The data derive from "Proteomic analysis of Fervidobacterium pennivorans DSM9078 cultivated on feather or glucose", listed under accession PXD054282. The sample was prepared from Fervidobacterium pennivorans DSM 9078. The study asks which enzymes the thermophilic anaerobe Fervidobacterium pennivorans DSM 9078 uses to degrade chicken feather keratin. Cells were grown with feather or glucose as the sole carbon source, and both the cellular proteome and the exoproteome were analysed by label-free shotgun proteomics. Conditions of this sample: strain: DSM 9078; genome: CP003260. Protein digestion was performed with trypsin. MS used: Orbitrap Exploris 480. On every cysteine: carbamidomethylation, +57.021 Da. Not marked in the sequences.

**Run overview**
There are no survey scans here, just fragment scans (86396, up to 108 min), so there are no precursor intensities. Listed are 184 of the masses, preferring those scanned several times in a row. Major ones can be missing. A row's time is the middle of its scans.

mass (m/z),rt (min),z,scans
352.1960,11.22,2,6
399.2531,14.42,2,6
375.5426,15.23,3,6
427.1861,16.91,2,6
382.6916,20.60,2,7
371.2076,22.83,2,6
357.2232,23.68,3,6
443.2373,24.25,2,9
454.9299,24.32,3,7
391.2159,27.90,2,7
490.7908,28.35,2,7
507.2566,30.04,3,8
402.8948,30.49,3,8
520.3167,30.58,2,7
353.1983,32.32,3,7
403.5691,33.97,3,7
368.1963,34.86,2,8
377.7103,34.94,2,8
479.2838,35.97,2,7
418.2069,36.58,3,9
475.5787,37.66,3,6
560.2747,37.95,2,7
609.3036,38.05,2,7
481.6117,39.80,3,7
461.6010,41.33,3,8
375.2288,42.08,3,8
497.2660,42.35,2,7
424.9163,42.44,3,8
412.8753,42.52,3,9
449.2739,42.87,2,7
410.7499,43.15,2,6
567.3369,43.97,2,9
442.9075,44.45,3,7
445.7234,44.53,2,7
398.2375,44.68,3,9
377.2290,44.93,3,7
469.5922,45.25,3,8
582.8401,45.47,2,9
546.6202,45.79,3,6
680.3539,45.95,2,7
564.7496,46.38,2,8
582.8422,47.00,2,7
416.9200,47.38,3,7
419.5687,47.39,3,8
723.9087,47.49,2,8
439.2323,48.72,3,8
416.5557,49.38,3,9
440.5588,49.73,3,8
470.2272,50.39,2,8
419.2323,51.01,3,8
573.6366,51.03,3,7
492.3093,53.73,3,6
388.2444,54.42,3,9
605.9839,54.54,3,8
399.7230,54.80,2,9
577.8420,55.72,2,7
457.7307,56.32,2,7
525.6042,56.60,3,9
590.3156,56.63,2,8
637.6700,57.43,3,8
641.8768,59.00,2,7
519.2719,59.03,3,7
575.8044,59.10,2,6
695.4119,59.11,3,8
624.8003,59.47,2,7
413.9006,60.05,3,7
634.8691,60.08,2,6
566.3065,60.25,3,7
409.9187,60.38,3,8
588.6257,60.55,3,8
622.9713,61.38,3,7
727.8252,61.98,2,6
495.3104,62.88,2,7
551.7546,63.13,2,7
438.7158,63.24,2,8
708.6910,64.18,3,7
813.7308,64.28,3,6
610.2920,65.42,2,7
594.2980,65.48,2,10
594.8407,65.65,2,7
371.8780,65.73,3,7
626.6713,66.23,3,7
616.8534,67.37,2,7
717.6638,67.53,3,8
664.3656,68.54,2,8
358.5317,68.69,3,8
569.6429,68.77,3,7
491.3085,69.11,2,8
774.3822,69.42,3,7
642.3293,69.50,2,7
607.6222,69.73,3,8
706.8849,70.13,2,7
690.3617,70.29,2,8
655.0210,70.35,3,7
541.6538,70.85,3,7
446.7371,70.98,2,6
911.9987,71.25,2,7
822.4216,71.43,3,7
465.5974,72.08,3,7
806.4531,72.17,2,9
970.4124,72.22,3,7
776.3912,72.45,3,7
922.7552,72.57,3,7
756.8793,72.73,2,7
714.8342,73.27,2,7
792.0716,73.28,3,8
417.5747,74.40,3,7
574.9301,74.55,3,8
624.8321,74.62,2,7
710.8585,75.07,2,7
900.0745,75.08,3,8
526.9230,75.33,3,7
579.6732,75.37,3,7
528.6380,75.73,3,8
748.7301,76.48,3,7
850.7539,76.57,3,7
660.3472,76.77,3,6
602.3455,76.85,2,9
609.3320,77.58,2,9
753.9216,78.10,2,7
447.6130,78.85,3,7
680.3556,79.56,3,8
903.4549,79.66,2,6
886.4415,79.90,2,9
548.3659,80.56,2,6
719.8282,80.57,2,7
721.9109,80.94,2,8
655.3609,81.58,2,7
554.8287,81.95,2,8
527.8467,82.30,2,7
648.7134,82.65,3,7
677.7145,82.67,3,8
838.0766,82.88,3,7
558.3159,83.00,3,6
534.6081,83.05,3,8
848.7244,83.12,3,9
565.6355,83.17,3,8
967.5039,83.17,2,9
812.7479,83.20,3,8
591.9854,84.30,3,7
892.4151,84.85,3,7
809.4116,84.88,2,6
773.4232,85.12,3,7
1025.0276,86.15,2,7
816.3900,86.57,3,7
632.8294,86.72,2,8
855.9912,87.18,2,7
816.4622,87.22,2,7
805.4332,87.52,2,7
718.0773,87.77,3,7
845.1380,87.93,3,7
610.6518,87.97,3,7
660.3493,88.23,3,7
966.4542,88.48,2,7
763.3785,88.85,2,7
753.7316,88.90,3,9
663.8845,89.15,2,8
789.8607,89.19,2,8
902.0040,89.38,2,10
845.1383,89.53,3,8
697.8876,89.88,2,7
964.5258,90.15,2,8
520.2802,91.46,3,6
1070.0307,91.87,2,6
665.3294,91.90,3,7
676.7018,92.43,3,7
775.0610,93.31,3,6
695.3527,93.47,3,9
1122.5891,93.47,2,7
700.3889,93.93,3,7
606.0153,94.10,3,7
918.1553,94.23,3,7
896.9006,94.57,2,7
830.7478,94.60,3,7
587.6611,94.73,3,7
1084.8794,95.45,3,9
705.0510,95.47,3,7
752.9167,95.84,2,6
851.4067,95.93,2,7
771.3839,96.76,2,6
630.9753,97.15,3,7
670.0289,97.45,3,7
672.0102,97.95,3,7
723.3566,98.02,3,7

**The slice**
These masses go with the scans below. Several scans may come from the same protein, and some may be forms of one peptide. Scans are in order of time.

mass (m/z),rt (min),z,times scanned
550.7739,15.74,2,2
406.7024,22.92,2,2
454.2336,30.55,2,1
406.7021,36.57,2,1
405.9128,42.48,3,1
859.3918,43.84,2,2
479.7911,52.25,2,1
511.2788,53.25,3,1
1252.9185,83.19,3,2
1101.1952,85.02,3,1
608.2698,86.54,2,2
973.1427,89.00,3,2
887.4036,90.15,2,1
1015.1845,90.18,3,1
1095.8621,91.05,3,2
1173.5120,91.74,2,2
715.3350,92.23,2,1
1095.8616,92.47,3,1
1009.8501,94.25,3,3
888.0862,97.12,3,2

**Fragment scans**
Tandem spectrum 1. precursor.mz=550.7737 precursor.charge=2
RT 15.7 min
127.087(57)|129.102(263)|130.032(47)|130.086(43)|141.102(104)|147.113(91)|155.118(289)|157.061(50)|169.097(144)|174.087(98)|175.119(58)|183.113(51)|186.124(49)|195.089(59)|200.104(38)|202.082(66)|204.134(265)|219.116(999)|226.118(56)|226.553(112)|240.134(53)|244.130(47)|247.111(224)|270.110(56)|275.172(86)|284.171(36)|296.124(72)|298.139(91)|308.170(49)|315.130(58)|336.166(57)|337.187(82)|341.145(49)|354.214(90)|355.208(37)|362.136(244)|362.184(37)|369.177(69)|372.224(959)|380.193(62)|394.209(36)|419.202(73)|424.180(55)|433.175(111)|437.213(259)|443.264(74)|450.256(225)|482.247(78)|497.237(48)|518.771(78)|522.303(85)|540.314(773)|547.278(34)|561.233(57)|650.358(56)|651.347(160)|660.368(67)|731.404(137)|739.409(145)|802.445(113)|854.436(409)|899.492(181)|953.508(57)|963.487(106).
Assignments: y1 = 147.113, y2 = 204.134, y3 = 275.172, y4 = 372.224, y5 = 443.264, y6 = 540.314, y8 = 739.409, y9 = 854.436, y10 = 953.508, b2 = 247.111, b3 = 362.136, b4 = 433.175, b5 = 561.233, y1-18 = 129.102, y1-17 = 130.086, y2-18 = 186.124, y4-18 = 354.214, y7-17 = 651.347, b2-64 = 183.113, b3-64 = 298.139, b4-64 = 369.177, b5-64 = 497.237, a2 = 219.116, prec-64^2 = 518.771, internal-PA-28 = 141.102, internal-PA = 169.097, internal-AQ = 200.104, internal-QP = 226.118, internal-APA = 240.134, internal-DAQ = 315.130, internal-PAPA = 337.187, internal-QPAP = 394.209
Call: M(ox)VDAQPAPAGK
ID confidence: 99%
Lower-ranked matches: none close

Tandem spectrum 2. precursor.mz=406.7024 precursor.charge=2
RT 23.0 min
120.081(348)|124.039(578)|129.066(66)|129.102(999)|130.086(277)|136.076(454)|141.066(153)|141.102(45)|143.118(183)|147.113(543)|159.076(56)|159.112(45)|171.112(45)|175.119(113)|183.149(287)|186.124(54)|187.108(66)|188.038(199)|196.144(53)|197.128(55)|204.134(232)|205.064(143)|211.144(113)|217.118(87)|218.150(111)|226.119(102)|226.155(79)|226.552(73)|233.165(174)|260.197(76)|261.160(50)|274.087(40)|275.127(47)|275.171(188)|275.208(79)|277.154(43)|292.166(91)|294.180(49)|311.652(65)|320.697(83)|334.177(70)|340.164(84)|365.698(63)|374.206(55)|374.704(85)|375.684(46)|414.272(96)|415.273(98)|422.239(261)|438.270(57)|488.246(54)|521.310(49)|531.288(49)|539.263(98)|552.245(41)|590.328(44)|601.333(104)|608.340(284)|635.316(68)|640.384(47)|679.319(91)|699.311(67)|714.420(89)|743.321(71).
Assignments: y1 = 147.113, y2 = 204.134, y3 = 275.171, y4 = 422.239, y5 = 521.310, y5^2 = 261.160, y6 = 608.340, b2 = 205.064, y1-18 = 129.102, y1-17 = 130.086, y2-18 = 186.124, y2-17 = 187.108, y6-18 = 590.328, b2-64 = 141.066, b3-18 = 274.087, prec-64^2 = 374.704, internal-SVF = 334.177, F immonium = 120.081
Call: GM(ox)SVFAGK
ID confidence: 99%
Lower-ranked matches: none close

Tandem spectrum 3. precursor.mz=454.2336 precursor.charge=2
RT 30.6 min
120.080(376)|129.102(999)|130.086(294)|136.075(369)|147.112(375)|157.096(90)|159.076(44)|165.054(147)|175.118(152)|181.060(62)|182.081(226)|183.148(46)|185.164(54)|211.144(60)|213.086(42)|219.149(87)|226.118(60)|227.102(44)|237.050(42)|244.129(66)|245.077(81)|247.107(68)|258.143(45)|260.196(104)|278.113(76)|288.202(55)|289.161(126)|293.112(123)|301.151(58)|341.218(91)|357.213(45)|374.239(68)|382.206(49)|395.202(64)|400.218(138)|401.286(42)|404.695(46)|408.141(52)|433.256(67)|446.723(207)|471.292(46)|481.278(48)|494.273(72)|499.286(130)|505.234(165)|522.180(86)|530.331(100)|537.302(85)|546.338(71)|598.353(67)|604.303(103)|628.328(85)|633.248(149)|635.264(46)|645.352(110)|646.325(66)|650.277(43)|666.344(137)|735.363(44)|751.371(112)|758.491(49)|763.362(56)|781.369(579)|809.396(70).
Assignments: y1 = 175.118, y2 = 289.161, y4 = 505.234, y5 = 604.303, y6 = 751.371, b2 = 157.096, a2 = 129.102, F immonium = 120.080
Call: GVFVTDNR
ID confidence: 70%
Lower-ranked matches: none close

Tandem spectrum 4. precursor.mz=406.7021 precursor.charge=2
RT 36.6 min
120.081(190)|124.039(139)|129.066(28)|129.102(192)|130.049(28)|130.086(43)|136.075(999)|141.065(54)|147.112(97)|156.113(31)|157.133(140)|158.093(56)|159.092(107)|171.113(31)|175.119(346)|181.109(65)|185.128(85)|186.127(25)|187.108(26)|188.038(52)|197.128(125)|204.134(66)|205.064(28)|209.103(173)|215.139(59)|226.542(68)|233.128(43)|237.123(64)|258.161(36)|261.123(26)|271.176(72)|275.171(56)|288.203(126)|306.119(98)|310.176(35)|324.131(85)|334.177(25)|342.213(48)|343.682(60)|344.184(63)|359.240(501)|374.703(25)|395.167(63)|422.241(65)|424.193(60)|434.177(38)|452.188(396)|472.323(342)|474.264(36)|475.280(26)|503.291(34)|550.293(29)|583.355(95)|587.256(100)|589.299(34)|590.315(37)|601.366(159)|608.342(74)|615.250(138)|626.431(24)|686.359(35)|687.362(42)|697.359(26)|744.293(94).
Same precursor as scan 2, but 14 min later. Shared peaks include scan 2's b2, y1, y2, y3, y4 and y6.
Assignments: y1 = 147.112, y2 = 204.134, y3 = 275.171, y4 = 422.241, y6 = 608.342, b2 = 205.064, y1-18 = 129.102, y1-17 = 130.086, y2-17 = 187.108, b2-64 = 141.065, prec-64^2 = 374.703, F immonium = 120.081
Call: GM(ox)SVFAGK
ID confidence: 90%
Lower-ranked matches: none close
Further peaks fit a co-eluting peptide: HADAGYEIAIR, charge 3, m/z 405.88; its peaks: y1 = 175.119, b2 = 209.103, y2 = 288.203, b3 = 324.131, y3 = 359.240, b4 = 395.167, b5 = 452.188, y4 = 472.323, y5 = 601.366, b6 = 615.250, b7 = 744.293

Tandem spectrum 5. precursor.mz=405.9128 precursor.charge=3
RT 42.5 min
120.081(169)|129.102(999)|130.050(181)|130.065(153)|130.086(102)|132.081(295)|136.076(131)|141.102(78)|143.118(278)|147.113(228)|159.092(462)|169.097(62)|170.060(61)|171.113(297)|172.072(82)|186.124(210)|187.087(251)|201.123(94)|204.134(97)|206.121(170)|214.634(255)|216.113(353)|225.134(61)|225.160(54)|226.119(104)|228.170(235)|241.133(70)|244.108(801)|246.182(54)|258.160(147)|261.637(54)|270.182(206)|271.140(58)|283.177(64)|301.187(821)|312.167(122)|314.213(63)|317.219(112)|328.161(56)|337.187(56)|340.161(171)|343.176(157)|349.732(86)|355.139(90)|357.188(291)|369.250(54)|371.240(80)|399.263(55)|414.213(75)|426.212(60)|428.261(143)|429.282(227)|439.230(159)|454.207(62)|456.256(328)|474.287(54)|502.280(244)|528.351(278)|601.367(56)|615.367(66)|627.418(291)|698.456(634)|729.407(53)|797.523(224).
Assignments: y1 = 147.113, y2 = 246.182, y3 = 317.219, y6 = 601.367, y6^2 = 301.187, b2 = 258.160, b3 = 371.240, b3^2 = 186.124, b4 = 502.280, b5 = 615.367, b6 = 729.407, y1-18 = 129.102, y1-17 = 130.086, y2-18 = 228.170, y4-17 = 399.263, b2-17 = 241.133, a4 = 474.287
Call: TRLMINAVAVK
ID confidence: 99%
Lower-ranked matches: none close

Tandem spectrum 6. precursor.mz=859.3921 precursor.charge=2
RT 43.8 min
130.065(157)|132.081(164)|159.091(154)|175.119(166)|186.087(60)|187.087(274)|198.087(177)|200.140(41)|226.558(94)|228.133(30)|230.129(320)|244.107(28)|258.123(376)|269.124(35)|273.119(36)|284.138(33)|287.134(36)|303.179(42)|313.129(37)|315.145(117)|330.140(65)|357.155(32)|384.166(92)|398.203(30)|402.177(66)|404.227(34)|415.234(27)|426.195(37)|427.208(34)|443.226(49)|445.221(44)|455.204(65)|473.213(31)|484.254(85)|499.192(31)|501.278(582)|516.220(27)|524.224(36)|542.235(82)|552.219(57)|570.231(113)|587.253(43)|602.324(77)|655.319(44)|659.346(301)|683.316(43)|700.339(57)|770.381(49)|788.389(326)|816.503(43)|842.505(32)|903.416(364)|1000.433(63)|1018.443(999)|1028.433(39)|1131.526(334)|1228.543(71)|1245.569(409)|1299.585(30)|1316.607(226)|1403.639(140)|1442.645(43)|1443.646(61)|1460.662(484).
Assignments: y1 = 175.119, y2 = 303.179, y3 = 404.227, y4 = 501.278, y5 = 602.324, y6 = 659.346, y7 = 788.389, y8 = 903.416, y9 = 1018.443, y10 = 1131.526, y11 = 1245.569, y12 = 1316.607, y13 = 1403.639, y14 = 1460.662, b2 = 258.123, b3 = 315.145, b4 = 402.177, b5 = 473.213, b6 = 587.253, b7 = 700.339, y4-17 = 484.254, y7-18 = 770.381, y9-18 = 1000.433, y11-17 = 1228.543, y12-17 = 1299.585, y14-18 = 1442.645, y14-17 = 1443.646, b4-18 = 384.166, b5-18 = 455.204, b6-17 = 570.231, b7-17 = 683.316, a2 = 230.129, a5 = 445.221, internal-AN = 186.087, internal-NI-28 = 200.140, internal-NI = 228.133, internal-WG = 244.107, internal-SAN = 273.119, internal-GSAN = 330.140, W immonium = 159.091
Call: AWGSANIDDEGTPTQR
ID confidence: 99%
Lower-ranked matches: none close

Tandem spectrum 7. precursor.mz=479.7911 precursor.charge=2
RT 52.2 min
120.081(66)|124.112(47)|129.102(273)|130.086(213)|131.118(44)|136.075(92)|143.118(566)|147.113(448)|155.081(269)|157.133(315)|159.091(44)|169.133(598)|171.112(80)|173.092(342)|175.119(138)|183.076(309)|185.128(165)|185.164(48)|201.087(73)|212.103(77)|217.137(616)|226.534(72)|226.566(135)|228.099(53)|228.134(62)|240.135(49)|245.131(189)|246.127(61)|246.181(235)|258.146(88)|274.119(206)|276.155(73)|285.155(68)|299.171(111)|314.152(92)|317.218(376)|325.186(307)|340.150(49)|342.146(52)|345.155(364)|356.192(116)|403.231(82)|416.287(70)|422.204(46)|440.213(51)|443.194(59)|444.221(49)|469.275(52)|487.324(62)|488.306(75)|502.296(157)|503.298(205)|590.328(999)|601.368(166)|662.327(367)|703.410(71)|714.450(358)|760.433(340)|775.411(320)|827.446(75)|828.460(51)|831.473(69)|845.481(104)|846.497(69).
Against scan 5, the neutral mass is about 257.15 Da lighter. Shared peaks include scan 5's y1, y2, y3 and y6. Shifted by that mass: that scan's b4 to 245.131 (b2 here).
Assignments: y1 = 147.113, y2 = 246.181, y3 = 317.218, y4 = 416.287, y5 = 487.324, y6 = 601.368, y7 = 714.450, b2 = 245.131, y1-18 = 129.102, y1-17 = 130.086, y8-17 = 828.460, a2 = 217.137, internal-NAV = 285.155, internal-INA = 299.171, internal-NAVA = 356.192
Call: LMINAVAVK
ID confidence: 99%
Lower-ranked matches: none close
Further peaks fit a co-eluting peptide: AIICVIDR, charge 2, m/z 480.27; its peaks: y1 = 175.119, b2 = 185.128, y3 = 403.231, y4 = 502.296, y5 = 662.327, y6 = 775.411

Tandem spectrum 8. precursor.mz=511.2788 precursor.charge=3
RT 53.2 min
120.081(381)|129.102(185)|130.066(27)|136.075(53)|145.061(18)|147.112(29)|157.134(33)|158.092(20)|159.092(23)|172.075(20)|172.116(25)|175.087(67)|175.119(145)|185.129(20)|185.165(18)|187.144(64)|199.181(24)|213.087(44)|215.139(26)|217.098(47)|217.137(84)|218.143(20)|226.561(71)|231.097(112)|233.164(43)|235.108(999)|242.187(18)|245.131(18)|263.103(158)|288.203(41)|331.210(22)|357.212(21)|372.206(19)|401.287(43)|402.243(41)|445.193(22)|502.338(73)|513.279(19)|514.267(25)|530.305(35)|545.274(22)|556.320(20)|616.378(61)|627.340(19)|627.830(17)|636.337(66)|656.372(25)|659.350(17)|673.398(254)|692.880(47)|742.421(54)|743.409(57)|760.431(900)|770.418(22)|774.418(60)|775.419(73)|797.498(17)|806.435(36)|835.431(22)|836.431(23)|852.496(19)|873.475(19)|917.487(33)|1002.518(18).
Assignments: y1 = 175.119, y3 = 331.210, y4 = 402.243, y5 = 530.305, y6 = 659.350, y11^2 = 636.337, y12^2 = 692.880, b6 = 774.418, b7 = 873.475, b8 = 1002.518, y1-17 = 158.092, y5-17 = 513.279, y11-18^2 = 627.340, y11-17^2 = 627.830, a2 = 233.164, F immonium = 120.081
Call: FLERIDVEQAGVR
ID confidence: 98%
Lower-ranked matches: none close

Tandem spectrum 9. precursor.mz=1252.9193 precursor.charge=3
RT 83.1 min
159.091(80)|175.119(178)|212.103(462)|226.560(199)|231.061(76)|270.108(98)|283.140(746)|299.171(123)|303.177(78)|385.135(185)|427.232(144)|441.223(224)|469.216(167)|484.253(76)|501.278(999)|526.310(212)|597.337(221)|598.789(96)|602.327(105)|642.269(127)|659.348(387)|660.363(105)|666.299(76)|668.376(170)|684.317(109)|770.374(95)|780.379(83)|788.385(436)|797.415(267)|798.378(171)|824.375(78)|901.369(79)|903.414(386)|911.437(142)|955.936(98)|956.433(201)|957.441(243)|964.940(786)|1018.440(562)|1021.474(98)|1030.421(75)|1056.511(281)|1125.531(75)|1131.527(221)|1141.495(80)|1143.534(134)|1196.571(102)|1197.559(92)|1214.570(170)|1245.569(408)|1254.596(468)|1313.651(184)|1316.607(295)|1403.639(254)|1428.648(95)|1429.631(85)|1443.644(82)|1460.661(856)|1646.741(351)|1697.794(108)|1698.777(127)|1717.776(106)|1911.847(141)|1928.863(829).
Compared with scan 6, the neutral mass is about 2038.97 Da heavier. Recurring here: that scan's y7, y8, y9, y10, y11, y12, y13 and y14.
Assignments: y1 = 175.119, y2 = 303.177, y4 = 501.278, y5 = 602.327, y6 = 659.348, y7 = 788.385, y8 = 903.414, y9 = 1018.440, y10 = 1131.527, y11 = 1245.569, y12 = 1316.607, y13 = 1403.639, y14 = 1460.661, y15 = 1646.741, y16 = 1717.776, y18 = 1928.863, y18^2 = 964.940, y19^2 = 1021.474, b3 = 299.171, b4 = 427.232, b6 = 597.337, b7 = 668.376, b8 = 797.415, b9 = 957.441, b10 = 1056.511, b11 = 1143.534, b12 = 1214.570, b13 = 1313.651, y4-17 = 484.253, y7-18 = 770.374, y14-17 = 1443.644, y18-17 = 1911.847, y18-18^2 = 955.936, y18-17^2 = 956.433, b8-17 = 780.379, b11-18 = 1125.531, b12-18 = 1196.571, b12-17 = 1197.559, b17-18 = 1697.794, b17-17 = 1698.777, internal-PN = 212.103, internal-DD = 231.061, internal-PNA = 283.140, internal-PNAW = 469.216, W immonium = 159.091
Call: LGQQVAAECVSAVDDATIPNAWGSANIDDEGTPTQR
ID confidence: 99%
Lower-ranked matches: none close

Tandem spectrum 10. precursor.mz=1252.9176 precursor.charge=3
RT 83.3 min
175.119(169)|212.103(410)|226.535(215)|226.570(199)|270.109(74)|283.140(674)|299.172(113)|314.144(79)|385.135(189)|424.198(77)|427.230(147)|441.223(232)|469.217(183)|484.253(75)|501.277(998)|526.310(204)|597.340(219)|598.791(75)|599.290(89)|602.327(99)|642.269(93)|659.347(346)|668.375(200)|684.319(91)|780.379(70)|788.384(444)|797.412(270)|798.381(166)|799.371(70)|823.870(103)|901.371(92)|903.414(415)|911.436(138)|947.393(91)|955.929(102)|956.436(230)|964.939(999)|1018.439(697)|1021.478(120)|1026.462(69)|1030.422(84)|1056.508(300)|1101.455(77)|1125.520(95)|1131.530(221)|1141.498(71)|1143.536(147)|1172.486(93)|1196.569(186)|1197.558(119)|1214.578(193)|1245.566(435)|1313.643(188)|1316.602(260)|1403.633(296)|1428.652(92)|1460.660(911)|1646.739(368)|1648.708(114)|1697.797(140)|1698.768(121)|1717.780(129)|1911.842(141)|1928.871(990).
The same precursor as scan 9 and at about the same time. Recurring here: that scan's y12, y13, y14, y15, y16, y18, y18^2 and y19^2.
Assignments: y1 = 175.119, y4 = 501.277, y5 = 602.327, y6 = 659.347, y7 = 788.384, y8 = 903.414, y9 = 1018.439, y10 = 1131.530, y11 = 1245.566, y12 = 1316.602, y13 = 1403.633, y14 = 1460.660, y15 = 1646.739, y15^2 = 823.870, y16 = 1717.780, y18 = 1928.871, y18^2 = 964.939, y19^2 = 1021.478, b3 = 299.172, b4 = 427.230, b6 = 597.340, b7 = 668.375, b8 = 797.412, b10 = 1056.508, b11 = 1143.536, b12 = 1214.578, b13 = 1313.643, b14 = 1428.652, y4-17 = 484.253, y18-17 = 1911.842, y18-18^2 = 955.929, y18-17^2 = 956.436, b8-17 = 780.379, b11-18 = 1125.520, b12-18 = 1196.569, b12-17 = 1197.558, b17-18 = 1697.797, b17-17 = 1698.768, internal-PN = 212.103, internal-PNA = 283.140, internal-GQQ = 314.144, internal-PNAW = 469.217
Call: LGQQVAAECVSAVDDATIPNAWGSANIDDEGTPTQR
ID confidence: 99%
Lower-ranked matches: none close

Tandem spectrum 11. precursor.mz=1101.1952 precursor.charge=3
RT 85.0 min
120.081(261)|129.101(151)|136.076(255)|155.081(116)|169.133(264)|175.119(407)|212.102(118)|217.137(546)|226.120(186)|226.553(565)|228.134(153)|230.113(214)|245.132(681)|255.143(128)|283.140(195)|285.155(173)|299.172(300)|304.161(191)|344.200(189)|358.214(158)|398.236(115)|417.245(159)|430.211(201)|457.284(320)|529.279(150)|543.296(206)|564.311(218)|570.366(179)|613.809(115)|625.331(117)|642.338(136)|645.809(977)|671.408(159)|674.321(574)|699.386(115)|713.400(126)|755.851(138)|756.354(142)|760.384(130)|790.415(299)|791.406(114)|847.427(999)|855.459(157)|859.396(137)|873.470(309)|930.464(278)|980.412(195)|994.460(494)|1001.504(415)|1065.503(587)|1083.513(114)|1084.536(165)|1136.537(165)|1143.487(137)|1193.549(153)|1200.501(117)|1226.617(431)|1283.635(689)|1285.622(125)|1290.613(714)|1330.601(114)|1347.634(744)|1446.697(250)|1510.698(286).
Assignments: y1 = 175.119, y2 = 304.161, y3 = 417.245, y4 = 564.311, y6 = 790.415, y7 = 847.427, y8 = 994.460, y9 = 1065.503, y10 = 1136.537, y11 = 1193.549, y12 = 1290.613, y12^2 = 645.809, y13 = 1347.634, y13^2 = 674.321, y14 = 1510.698, y14^2 = 755.851, y25^2 = 1330.601, b2 = 245.132, b3 = 358.214, b5 = 543.296, b7 = 713.400, b21^2 = 1083.513, y8-64 = 930.464, y9-64 = 1001.504, y12-64 = 1226.617, y12-64^2 = 613.809, y13-64 = 1283.635, y14-64 = 1446.697, b6-17 = 625.331, a2 = 217.137, internal-GP = 155.081, internal-GPG = 212.102, internal-PGA = 226.120, internal-IN = 228.134, internal-GPGA = 283.140, internal-NAV = 285.155, internal-INA = 299.172, internal-MINA = 430.211, F immonium = 120.081, Y immonium = 136.076, y14^2 13C = 756.354
Call: LMINAVAVKDGQMESGFYGPGAAM(ox)GPEFLER
ID confidence: 99%
Lower-ranked matches: none close

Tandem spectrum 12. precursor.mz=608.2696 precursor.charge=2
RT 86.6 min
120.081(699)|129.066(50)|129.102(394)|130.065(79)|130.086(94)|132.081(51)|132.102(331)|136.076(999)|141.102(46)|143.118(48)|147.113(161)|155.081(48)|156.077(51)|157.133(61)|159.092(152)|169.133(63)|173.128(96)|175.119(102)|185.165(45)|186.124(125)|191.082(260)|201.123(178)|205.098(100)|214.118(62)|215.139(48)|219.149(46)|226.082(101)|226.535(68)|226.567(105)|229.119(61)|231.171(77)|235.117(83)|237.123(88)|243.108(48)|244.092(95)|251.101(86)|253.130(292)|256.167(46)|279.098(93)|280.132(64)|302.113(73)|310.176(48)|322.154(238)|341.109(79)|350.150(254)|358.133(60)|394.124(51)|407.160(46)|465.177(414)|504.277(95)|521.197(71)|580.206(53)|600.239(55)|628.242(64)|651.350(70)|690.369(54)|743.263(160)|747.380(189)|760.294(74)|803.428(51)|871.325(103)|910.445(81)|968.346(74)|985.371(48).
Assignments: y1 = 132.102, y2 = 231.171, b2 = 350.150, b3 = 465.177, b4 = 628.242, b5 = 743.263, b6 = 871.325, b7 = 985.371, b7-17 = 968.346, a2 = 322.154, internal-DQN = 358.133, internal-DYD = 394.124, internal-YDQN = 521.197, internal-WDYD = 580.206, Y immonium = 136.076, W immonium = 159.092
Call: YWDYDQNVL
ID confidence: 99%
Lower-ranked matches: none close

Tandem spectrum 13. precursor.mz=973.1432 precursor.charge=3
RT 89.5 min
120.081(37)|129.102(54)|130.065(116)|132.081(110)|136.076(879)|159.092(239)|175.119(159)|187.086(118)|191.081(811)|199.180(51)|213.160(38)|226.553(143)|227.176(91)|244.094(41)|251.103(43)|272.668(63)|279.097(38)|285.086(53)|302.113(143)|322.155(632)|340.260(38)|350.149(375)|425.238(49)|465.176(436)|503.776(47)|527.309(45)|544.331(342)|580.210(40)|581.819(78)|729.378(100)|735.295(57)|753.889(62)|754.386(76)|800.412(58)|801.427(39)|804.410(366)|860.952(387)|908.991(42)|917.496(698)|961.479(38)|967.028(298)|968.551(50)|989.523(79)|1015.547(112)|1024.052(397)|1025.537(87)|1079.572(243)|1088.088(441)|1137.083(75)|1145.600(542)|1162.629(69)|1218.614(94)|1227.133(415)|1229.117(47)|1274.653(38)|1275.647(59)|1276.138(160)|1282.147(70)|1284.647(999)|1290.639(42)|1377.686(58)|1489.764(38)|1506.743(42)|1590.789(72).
Assignments: y1 = 175.119, y4 = 544.331, y4^2 = 272.668, y8^2 = 503.776, y10 = 1162.629, y10^2 = 581.819, y13^2 = 753.889, y14^2 = 804.410, y15^2 = 860.952, y16^2 = 917.496, y17^2 = 967.028, y18^2 = 1024.052, y19^2 = 1088.088, y20^2 = 1145.600, y21^2 = 1227.133, y22^2 = 1284.647, y23^2 = 1377.686, b2 = 350.149, b3 = 465.176, y4-17 = 527.309, y8-17 = 989.523, y11-17 = 1274.653, y14-17 = 1590.789, y16-17^2 = 908.991, y18-17^2 = 1015.547, y19-17^2 = 1079.572, y20-17^2 = 1137.083, y21-17^2 = 1218.614, y22-18^2 = 1275.647, y22-17^2 = 1276.138, a2 = 322.155, internal-LI-28 = 199.180, internal-VL = 213.160, internal-LI = 227.176, internal-DQ = 244.094, internal-DY-28 = 251.103, internal-DY = 279.097, internal-WD = 302.113, F immonium = 120.081, Y immonium = 136.076, W immonium = 159.092, y13^2 13C = 754.386
Call: YWDYDQNVLITNTEGVFVTDNRVR
ID confidence: 99%
Lower-ranked matches: none close

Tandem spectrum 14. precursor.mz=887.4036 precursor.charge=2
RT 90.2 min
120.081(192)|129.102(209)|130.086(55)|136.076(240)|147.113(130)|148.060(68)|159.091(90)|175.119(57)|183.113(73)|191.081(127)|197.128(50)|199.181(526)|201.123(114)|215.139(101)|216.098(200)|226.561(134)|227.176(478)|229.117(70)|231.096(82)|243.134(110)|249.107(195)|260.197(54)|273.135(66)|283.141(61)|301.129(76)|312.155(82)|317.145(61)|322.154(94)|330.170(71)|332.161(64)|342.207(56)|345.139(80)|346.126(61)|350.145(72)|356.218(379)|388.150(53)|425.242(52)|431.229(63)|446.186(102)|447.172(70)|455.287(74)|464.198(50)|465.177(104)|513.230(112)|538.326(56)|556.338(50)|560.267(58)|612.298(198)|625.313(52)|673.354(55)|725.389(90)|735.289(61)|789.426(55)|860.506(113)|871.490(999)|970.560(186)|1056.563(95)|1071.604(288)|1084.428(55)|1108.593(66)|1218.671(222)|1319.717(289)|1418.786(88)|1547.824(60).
Compared with scan 12, the neutral mass is about 558.27 Da heavier. Recurring here: scan 12's b2 and b3. Moved by the same mass: that scan's y2 to 789.426 (y7 here).
Assignments: y1 = 148.060, y2 = 249.107, y4 = 464.198, y7 = 789.426, b2 = 350.145, b3 = 465.177, b8 = 1084.428, y2-18 = 231.096, y3-18 = 345.139, y3-17 = 346.126, y4-18 = 446.186, y5-17 = 560.267, y6-17 = 673.354, b3-18 = 447.172, a2 = 322.154, Y immonium = 136.076, W immonium = 159.091
Call: YWDYDQNVLITNTE
ID confidence: 99%
Lower-ranked matches: none close

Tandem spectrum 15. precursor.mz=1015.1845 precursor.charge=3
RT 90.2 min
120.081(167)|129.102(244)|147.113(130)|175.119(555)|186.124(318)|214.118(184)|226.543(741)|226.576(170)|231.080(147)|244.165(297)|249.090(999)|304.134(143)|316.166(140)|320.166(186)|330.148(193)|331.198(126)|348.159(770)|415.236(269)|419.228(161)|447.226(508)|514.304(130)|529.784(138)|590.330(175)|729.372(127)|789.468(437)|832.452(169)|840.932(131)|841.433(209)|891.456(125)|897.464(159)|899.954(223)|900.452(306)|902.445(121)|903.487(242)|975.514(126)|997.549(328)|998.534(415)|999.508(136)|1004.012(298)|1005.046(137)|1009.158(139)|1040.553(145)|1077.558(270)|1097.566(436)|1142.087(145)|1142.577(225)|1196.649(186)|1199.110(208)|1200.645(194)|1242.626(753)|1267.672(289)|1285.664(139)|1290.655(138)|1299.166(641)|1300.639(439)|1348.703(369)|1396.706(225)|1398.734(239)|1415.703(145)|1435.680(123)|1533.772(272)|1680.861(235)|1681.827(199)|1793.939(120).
Assignments: y1 = 175.119, y6 = 590.330, y8 = 832.452, y9 = 903.487, y10 = 1040.553, y11 = 1097.566, y12 = 1196.649, y13 = 1267.672, y14 = 1396.706, y15 = 1533.772, y16 = 1680.861, y16^2 = 840.932, y17 = 1793.939, y17^2 = 897.464, y19^2 = 975.514, y20^2 = 1004.012, y21^2 = 1077.558, y22^2 = 1142.087, y23^2 = 1199.110, y24^2 = 1242.626, y25^2 = 1299.166, y26^2 = 1348.703, b2 = 249.090, b3 = 348.159, b4 = 447.226, y4-17 = 415.236, y25-17^2 = 1290.655, b2-18 = 231.080, b3-18 = 330.148, a3 = 320.166, internal-GGV = 214.118, F immonium = 120.081, y16^2 13C = 841.433
Call: M(ox)TVVISNEFGGVIFHEAVGHALEASSVAR
ID confidence: 99%
Lower-ranked matches: none close

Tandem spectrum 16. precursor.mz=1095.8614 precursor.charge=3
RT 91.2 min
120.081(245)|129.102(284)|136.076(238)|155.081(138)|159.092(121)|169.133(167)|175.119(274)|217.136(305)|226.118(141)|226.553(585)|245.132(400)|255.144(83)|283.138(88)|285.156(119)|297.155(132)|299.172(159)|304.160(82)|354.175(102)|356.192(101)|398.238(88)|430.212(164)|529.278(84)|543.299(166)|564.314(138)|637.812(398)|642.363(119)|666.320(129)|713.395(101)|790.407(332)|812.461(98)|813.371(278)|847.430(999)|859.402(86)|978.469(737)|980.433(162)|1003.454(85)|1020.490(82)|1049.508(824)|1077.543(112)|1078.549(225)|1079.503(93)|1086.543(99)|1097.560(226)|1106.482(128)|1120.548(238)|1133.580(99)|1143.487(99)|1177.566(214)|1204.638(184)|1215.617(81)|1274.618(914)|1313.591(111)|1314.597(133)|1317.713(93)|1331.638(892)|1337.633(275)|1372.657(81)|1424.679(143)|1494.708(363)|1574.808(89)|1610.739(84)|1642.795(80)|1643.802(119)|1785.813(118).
Compared with scan 11, the neutral mass is about 16.00 Da lighter. The peaks in common include that scan's b2, b5, b7, y1, y2, y4, y6 and y7. Moved by the same mass: scan 11's y8 to 978.469, y9 to 1049.508, y10 to 1120.548, y11 to 1177.566, y12 to 1274.618.
Assignments: y1 = 175.119, y2 = 304.160, y4 = 564.314, y6 = 790.407, y7 = 847.430, y8 = 978.469, y9 = 1049.508, y10 = 1120.548, y11 = 1177.566, y12 = 1274.618, y12^2 = 637.812, y13 = 1331.638, y13^2 = 666.320, y14 = 1494.708, y17 = 1785.813, b2 = 245.132, b5 = 543.299, b6 = 642.363, b7 = 713.395, b8 = 812.461, y13-17 = 1314.597, y25-18^2 = 1313.591, a2 = 217.136, internal-GP = 155.081, internal-PGA = 226.118, internal-GPGA = 283.138, internal-NAV = 285.156, internal-PGAA = 297.155, internal-INA = 299.172, internal-NAVA = 356.192, internal-INAV = 398.238, internal-MINA = 430.212, F immonium = 120.081, Y immonium = 136.076
Call: LMINAVAVKDGQMESGFYGPGAAMGPEFLER
ID confidence: 99%
Lower-ranked matches: none close

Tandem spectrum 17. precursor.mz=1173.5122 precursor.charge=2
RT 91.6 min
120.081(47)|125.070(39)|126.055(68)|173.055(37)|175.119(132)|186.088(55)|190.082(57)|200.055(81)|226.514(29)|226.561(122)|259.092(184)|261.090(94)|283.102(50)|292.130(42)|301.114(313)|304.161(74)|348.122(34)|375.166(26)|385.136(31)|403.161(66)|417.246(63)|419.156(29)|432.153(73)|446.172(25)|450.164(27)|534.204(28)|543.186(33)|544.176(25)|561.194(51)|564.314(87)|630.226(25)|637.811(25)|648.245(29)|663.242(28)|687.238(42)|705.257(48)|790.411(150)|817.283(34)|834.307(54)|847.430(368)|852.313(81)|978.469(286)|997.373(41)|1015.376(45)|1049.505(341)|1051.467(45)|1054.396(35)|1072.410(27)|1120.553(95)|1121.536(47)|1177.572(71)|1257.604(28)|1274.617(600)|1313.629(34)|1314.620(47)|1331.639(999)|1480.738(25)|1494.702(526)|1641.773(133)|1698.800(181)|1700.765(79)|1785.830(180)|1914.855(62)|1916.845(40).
Relative to scan 16, this peptide measures about 939.55 Da lighter. The peaks in common include scan 16's y9, y10, y11, y12, y12^2, y13, y14 and y17.
Assignments: y1 = 175.119, y2 = 304.161, y3 = 417.246, y4 = 564.314, y6 = 790.411, y7 = 847.430, y8 = 978.469, y9 = 1049.505, y10 = 1120.553, y11 = 1177.572, y12 = 1274.617, y12^2 = 637.811, y13 = 1331.639, y14 = 1494.702, y15 = 1641.773, y16 = 1698.800, y17 = 1785.830, y18 = 1914.855, b2 = 173.055, b3 = 301.114, b4 = 432.153, b5 = 561.194, b7 = 705.257, b8 = 852.313, b9 = 1015.376, b10 = 1072.410, y12-17 = 1257.604, y13-18 = 1313.629, y13-17 = 1314.620, b3-18 = 283.102, b5-18 = 543.186, b5-17 = 544.176, b6-18 = 630.226, b7-18 = 687.238, b8-18 = 834.307, b9-18 = 997.373, b10-18 = 1054.396, internal-GQ = 186.088, internal-ME = 261.090, internal-SGF = 292.130, internal-MES = 348.122, internal-YGPG = 375.166, internal-GQME = 446.172, F immonium = 120.081
Call: DGQMESGFYGPGAAMGPEFLER
ID confidence: 99%
Lower-ranked matches: none close

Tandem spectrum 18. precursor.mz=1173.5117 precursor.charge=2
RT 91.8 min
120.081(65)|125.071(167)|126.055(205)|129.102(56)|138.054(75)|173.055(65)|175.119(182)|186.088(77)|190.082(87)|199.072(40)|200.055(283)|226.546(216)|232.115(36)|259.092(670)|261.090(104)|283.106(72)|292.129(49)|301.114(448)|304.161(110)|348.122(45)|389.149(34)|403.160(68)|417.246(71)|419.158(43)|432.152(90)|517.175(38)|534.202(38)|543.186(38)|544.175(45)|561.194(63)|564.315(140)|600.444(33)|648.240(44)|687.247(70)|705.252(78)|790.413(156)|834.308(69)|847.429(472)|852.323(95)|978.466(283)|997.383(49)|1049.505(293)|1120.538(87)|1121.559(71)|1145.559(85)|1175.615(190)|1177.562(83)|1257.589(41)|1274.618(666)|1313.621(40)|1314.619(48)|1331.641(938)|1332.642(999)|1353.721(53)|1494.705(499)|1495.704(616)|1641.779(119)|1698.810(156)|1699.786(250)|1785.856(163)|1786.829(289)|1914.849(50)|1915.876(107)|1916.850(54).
Same precursor as scan 17 and at about the same time. Shared peaks include scan 17's y11, y12, y13, y14, y15, y16, y17 and y18.
Assignments: y1 = 175.119, y2 = 304.161, y3 = 417.246, y4 = 564.315, y6 = 790.413, y7 = 847.429, y8 = 978.466, y9 = 1049.505, y10 = 1120.538, y11 = 1177.562, y12 = 1274.618, y13 = 1331.641, y14 = 1494.705, y15 = 1641.779, y16 = 1698.810, y17 = 1785.856, y18 = 1914.849, b2 = 173.055, b3 = 301.114, b4 = 432.152, b5 = 561.194, b6 = 648.240, b7 = 705.252, b8 = 852.323, y12-17 = 1257.589, y13-18 = 1313.621, y13-17 = 1314.619, b3-18 = 283.106, b5-18 = 543.186, b5-17 = 544.175, b7-18 = 687.247, b8-18 = 834.308, b9-18 = 997.383, internal-GQ = 186.088, internal-ME = 261.090, internal-SGF = 292.129, internal-MES = 348.122, internal-QME = 389.149, F immonium = 120.081, y13 13C = 1332.642, y14 13C = 1495.704
Call: DGQMESGFYGPGAAMGPEFLER
ID confidence: 99%
Lower-ranked matches: none close

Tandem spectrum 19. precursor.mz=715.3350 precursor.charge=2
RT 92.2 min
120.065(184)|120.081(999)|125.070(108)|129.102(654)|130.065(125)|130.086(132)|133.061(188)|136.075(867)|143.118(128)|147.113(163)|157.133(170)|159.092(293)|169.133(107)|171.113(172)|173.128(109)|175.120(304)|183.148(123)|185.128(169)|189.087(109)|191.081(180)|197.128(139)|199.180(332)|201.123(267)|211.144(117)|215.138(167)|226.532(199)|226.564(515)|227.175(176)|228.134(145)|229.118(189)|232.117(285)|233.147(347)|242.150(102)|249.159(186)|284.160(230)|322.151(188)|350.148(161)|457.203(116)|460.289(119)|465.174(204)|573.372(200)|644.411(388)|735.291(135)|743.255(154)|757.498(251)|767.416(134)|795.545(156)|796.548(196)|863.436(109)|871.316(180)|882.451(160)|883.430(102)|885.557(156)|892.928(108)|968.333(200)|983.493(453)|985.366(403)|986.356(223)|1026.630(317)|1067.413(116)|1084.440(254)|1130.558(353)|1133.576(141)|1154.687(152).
Against scan 12, this peptide measures about 214.13 Da heavier. Shared peaks include that scan's b2, b3, b5, b6 and b7.
Assignments: y1 = 120.065, y2 = 233.147, b2 = 350.148, b3 = 465.174, b5 = 743.255, b6 = 871.316, b7 = 985.366, b8 = 1084.440, y2-18 = 215.138, b7-17 = 968.333, b8-17 = 1067.413, a2 = 322.151, internal-DQNV = 457.203, Y immonium = 136.075, W immonium = 159.092
Call: YWDYDQNVLIT
ID confidence: 99%
Lower-ranked matches: none close

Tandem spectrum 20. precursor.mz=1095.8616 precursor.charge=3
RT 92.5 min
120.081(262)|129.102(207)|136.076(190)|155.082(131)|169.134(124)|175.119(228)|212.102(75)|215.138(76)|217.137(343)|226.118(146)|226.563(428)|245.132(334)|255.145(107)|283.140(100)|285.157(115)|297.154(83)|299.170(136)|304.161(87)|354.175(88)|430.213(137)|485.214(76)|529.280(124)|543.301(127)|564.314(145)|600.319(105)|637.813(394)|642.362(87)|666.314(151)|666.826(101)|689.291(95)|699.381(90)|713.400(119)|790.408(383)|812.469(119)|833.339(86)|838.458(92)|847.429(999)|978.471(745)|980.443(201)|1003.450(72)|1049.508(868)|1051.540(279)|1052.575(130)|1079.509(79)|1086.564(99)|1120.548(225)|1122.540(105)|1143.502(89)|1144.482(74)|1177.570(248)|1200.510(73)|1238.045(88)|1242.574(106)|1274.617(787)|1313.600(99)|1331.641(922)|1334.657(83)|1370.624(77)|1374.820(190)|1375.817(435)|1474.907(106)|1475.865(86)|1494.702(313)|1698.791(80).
Same precursor as scan 16. The peaks in common include scan 16's y8, y9, y10, y11, y12, y12^2, y13 and y14.
Assignments: y1 = 175.119, y2 = 304.161, y4 = 564.314, y6 = 790.408, y7 = 847.429, y8 = 978.471, y9 = 1049.508, y10 = 1120.548, y11 = 1177.570, y12 = 1274.617, y12^2 = 637.813, y13 = 1331.641, y14 = 1494.702, y16 = 1698.791, b2 = 245.132, b6 = 642.362, b7 = 713.400, b8 = 812.469, y25-18^2 = 1313.600, a2 = 217.137, internal-GP = 155.082, internal-GPG = 212.102, internal-PGA = 226.118, internal-GPGA = 283.140, internal-NAV = 285.157, internal-PGAA = 297.154, internal-INA = 299.170, internal-MINA = 430.213, internal-PGAAMG = 485.214, F immonium = 120.081, Y immonium = 136.076
Call: LMINAVAVKDGQMESGFYGPGAAMGPEFLER
ID confidence: 99%
Lower-ranked matches: none close

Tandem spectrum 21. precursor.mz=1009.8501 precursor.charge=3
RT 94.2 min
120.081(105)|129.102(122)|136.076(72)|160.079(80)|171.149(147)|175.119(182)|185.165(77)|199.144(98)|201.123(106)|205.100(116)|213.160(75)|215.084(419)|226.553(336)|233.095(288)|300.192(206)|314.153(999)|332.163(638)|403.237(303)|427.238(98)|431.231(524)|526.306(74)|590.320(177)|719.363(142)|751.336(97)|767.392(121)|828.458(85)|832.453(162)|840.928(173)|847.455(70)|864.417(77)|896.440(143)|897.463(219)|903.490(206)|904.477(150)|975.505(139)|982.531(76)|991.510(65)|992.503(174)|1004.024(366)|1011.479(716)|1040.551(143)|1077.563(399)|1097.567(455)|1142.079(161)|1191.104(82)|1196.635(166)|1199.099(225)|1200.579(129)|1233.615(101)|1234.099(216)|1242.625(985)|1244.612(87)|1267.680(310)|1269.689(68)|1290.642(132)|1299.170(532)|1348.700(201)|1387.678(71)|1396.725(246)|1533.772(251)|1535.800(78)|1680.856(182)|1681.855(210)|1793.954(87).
Compared with scan 15, this peptide measures about 16.00 Da lighter. The peaks in common include that scan's y19^2, y20^2, y21^2, y22^2, y23^2, y24^2, y25^2 and y26^2. Shifted by that mass: scan 15's b3 to 332.163, b4 to 431.231.
Assignments: y1 = 175.119, y6 = 590.320, y7 = 719.363, y8 = 832.453, y9 = 903.490, y10 = 1040.551, y11 = 1097.567, y12 = 1196.635, y13 = 1267.680, y14 = 1396.725, y15 = 1533.772, y15^2 = 767.392, y16 = 1680.856, y16^2 = 840.928, y17 = 1793.954, y17^2 = 897.463, y19^2 = 975.505, y20^2 = 1004.024, y21^2 = 1077.563, y22^2 = 1142.079, y23^2 = 1199.099, y24^2 = 1242.625, y25^2 = 1299.170, y26^2 = 1348.700, b2 = 233.095, b3 = 332.163, b4 = 431.231, y24-18^2 = 1233.615, y24-17^2 = 1234.099, y25-17^2 = 1290.642, b2-18 = 215.084, b3-18 = 314.153, b5-18 = 526.306, a2 = 205.100, a4 = 403.237, internal-VV-28 = 171.149, internal-VI-28 = 185.165, internal-VV = 199.144, internal-TV = 201.123, internal-VI = 213.160, internal-TVV = 300.192, F immonium = 120.081, y16 13C = 1681.855
Call: MTVVISNEFGGVIFHEAVGHALEASSVAR
ID confidence: 99%
Lower-ranked matches: none close

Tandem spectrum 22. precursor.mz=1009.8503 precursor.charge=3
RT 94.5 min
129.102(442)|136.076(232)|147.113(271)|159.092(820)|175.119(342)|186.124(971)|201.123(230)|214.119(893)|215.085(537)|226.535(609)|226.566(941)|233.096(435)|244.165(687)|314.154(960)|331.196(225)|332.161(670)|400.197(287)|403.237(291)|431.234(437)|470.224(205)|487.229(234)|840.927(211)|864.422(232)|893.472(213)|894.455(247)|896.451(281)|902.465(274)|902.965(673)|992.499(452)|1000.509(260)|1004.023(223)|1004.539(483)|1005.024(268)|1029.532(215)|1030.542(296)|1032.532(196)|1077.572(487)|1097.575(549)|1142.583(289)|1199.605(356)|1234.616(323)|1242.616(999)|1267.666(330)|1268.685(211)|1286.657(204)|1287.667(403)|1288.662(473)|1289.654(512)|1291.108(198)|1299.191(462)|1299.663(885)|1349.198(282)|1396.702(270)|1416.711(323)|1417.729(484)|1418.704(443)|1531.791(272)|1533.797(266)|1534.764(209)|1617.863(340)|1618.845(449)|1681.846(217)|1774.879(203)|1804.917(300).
Same precursor as scan 21 and at about the same time. Recurring here: that scan's y11, y13, y14, y15, y16^2, y20^2, y21^2 and y24^2.
Assignments: y1 = 175.119, y11 = 1097.575, y13 = 1267.666, y14 = 1396.702, y15 = 1533.797, y16^2 = 840.927, y20^2 = 1004.023, y21^2 = 1077.572, y24^2 = 1242.616, b2 = 233.096, b3 = 332.161, b4 = 431.234, b12 = 1234.616, b2-18 = 215.085, b3-18 = 314.154, b25-18^2 = 1289.654, b28-17^2 = 1418.704, a4 = 403.237, internal-GGV = 214.119
Call: MTVVISNEFGGVIFHEAVGHALEASSVAR
ID confidence: 90%
Lower-ranked matches: none close

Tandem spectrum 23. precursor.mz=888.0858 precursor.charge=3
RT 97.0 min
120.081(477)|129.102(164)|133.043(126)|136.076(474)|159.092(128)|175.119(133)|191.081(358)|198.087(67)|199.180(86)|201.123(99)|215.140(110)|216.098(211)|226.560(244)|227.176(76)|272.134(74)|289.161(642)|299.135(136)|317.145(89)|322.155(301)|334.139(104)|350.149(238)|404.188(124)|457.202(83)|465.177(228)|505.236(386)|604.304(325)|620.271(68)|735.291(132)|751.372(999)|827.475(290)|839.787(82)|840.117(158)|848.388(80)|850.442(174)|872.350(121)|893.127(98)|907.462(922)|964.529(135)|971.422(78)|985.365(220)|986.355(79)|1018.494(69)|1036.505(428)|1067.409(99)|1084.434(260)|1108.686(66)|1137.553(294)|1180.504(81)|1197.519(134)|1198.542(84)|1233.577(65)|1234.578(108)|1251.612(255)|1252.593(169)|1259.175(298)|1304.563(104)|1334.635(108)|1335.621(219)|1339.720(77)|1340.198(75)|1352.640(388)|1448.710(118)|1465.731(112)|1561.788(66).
Compared with scan 13, this peptide measures about 255.17 Da lighter. Shared peaks include that scan's b2, b3 and y1. Moved by the same mass: that scan's y4 to 289.161 (y2 here), y10 to 907.462 (y8 here).
Assignments: y1 = 175.119, y2 = 289.161, y3 = 404.188, y4 = 505.236, y5 = 604.304, y6 = 751.372, y7 = 850.442, y8 = 907.462, y9 = 1036.505, y10 = 1137.553, y12 = 1352.640, y13 = 1465.731, b2 = 350.149, b3 = 465.177, b7 = 985.365, b8 = 1084.434, b9 = 1197.519, y2-17 = 272.134, y9-18 = 1018.494, y11-18 = 1233.577, y11-17 = 1234.578, y12-18 = 1334.635, y12-17 = 1335.621, y13-17 = 1448.710, y14-17 = 1561.788, b8-17 = 1067.409, a2 = 322.155, internal-TN-18 = 198.087, internal-LI-28 = 199.180, internal-VT = 201.123, internal-IT = 215.140, internal-TN = 216.098, internal-LI = 227.176, internal-TNT-18 = 299.135, internal-TNT = 317.145, internal-DQNV = 457.202, F immonium = 120.081, Y immonium = 136.076, W immonium = 159.092
Call: YWDYDQNVLITNTEGVFVTDNR
ID confidence: 99%
Lower-ranked matches: none close

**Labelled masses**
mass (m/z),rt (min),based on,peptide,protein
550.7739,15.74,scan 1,M(ox)VDAQPAPAGK,Zn-dependent protease-like protein (H9UEL5)
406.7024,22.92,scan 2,GM(ox)SVFAGK,Zn-dependent protease-like protein (H9UEL5)
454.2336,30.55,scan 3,GVFVTDNR (uncertain),"Zn-dependent protease-like protein (H9UEL5), if the peptide is right"
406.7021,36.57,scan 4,GM(ox)SVFAGK,Zn-dependent protease-like protein (H9UEL5)
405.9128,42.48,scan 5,TRLMINAVAVK,Zn-dependent protease-like protein (H9UEL5)
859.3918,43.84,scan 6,AWGSANIDDEGTPTQR,Zn-dependent protease-like protein (H9UEL5)
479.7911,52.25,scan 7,LMINAVAVK,Zn-dependent protease-like protein (H9UEL5)
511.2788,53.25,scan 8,FLERIDVEQAGVR,Zn-dependent protease-like protein (H9UEL5)
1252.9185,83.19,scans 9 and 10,LGQQVAAECVSAVDDATIPNAWGSANIDDEGTPTQR,Zn-dependent protease-like protein (H9UEL5)
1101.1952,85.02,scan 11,LMINAVAVKDGQMESGFYGPGAAM(ox)GPEFLER,Zn-dependent protease-like protein (H9UEL5)
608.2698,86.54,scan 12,YWDYDQNVL,Zn-dependent protease-like protein (H9UEL5)
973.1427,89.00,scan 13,YWDYDQNVLITNTEGVFVTDNRVR,Zn-dependent protease-like protein (H9UEL5)
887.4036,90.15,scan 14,YWDYDQNVLITNTE,Zn-dependent protease-like protein (H9UEL5)
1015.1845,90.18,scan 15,M(ox)TVVISNEFGGVIFHEAVGHALEASSVAR,Zn-dependent protease-like protein (H9UEL5)
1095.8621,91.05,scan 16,LMINAVAVKDGQMESGFYGPGAAMGPEFLER,Zn-dependent protease-like protein (H9UEL5)
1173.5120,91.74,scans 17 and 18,DGQMESGFYGPGAAMGPEFLER,Zn-dependent protease-like protein (H9UEL5)
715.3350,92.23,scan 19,YWDYDQNVLIT,Zn-dependent protease-like protein (H9UEL5)
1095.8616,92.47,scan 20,LMINAVAVKDGQMESGFYGPGAAMGPEFLER,Zn-dependent protease-like protein (H9UEL5)
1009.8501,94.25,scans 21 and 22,MTVVISNEFGGVIFHEAVGHALEASSVAR,Zn-dependent protease-like protein (H9UEL5)
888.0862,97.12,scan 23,YWDYDQNVLITNTEGVFVTDNR,Zn-dependent protease-like protein (H9UEL5)

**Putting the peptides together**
- Scans 1, 2, 4, 5, 6, 7, 8, 9, 10, 11, 12, 13, 14, 15, 16, 17, 18, 19, 20, 21, 22 and 23: 15 peptides of Zn-dependent protease-like protein (Ferpe_1909, H9UEL5). These scans cover residues 149-214 and 222-305 of its 465 residues. Scan 3 may belong here too.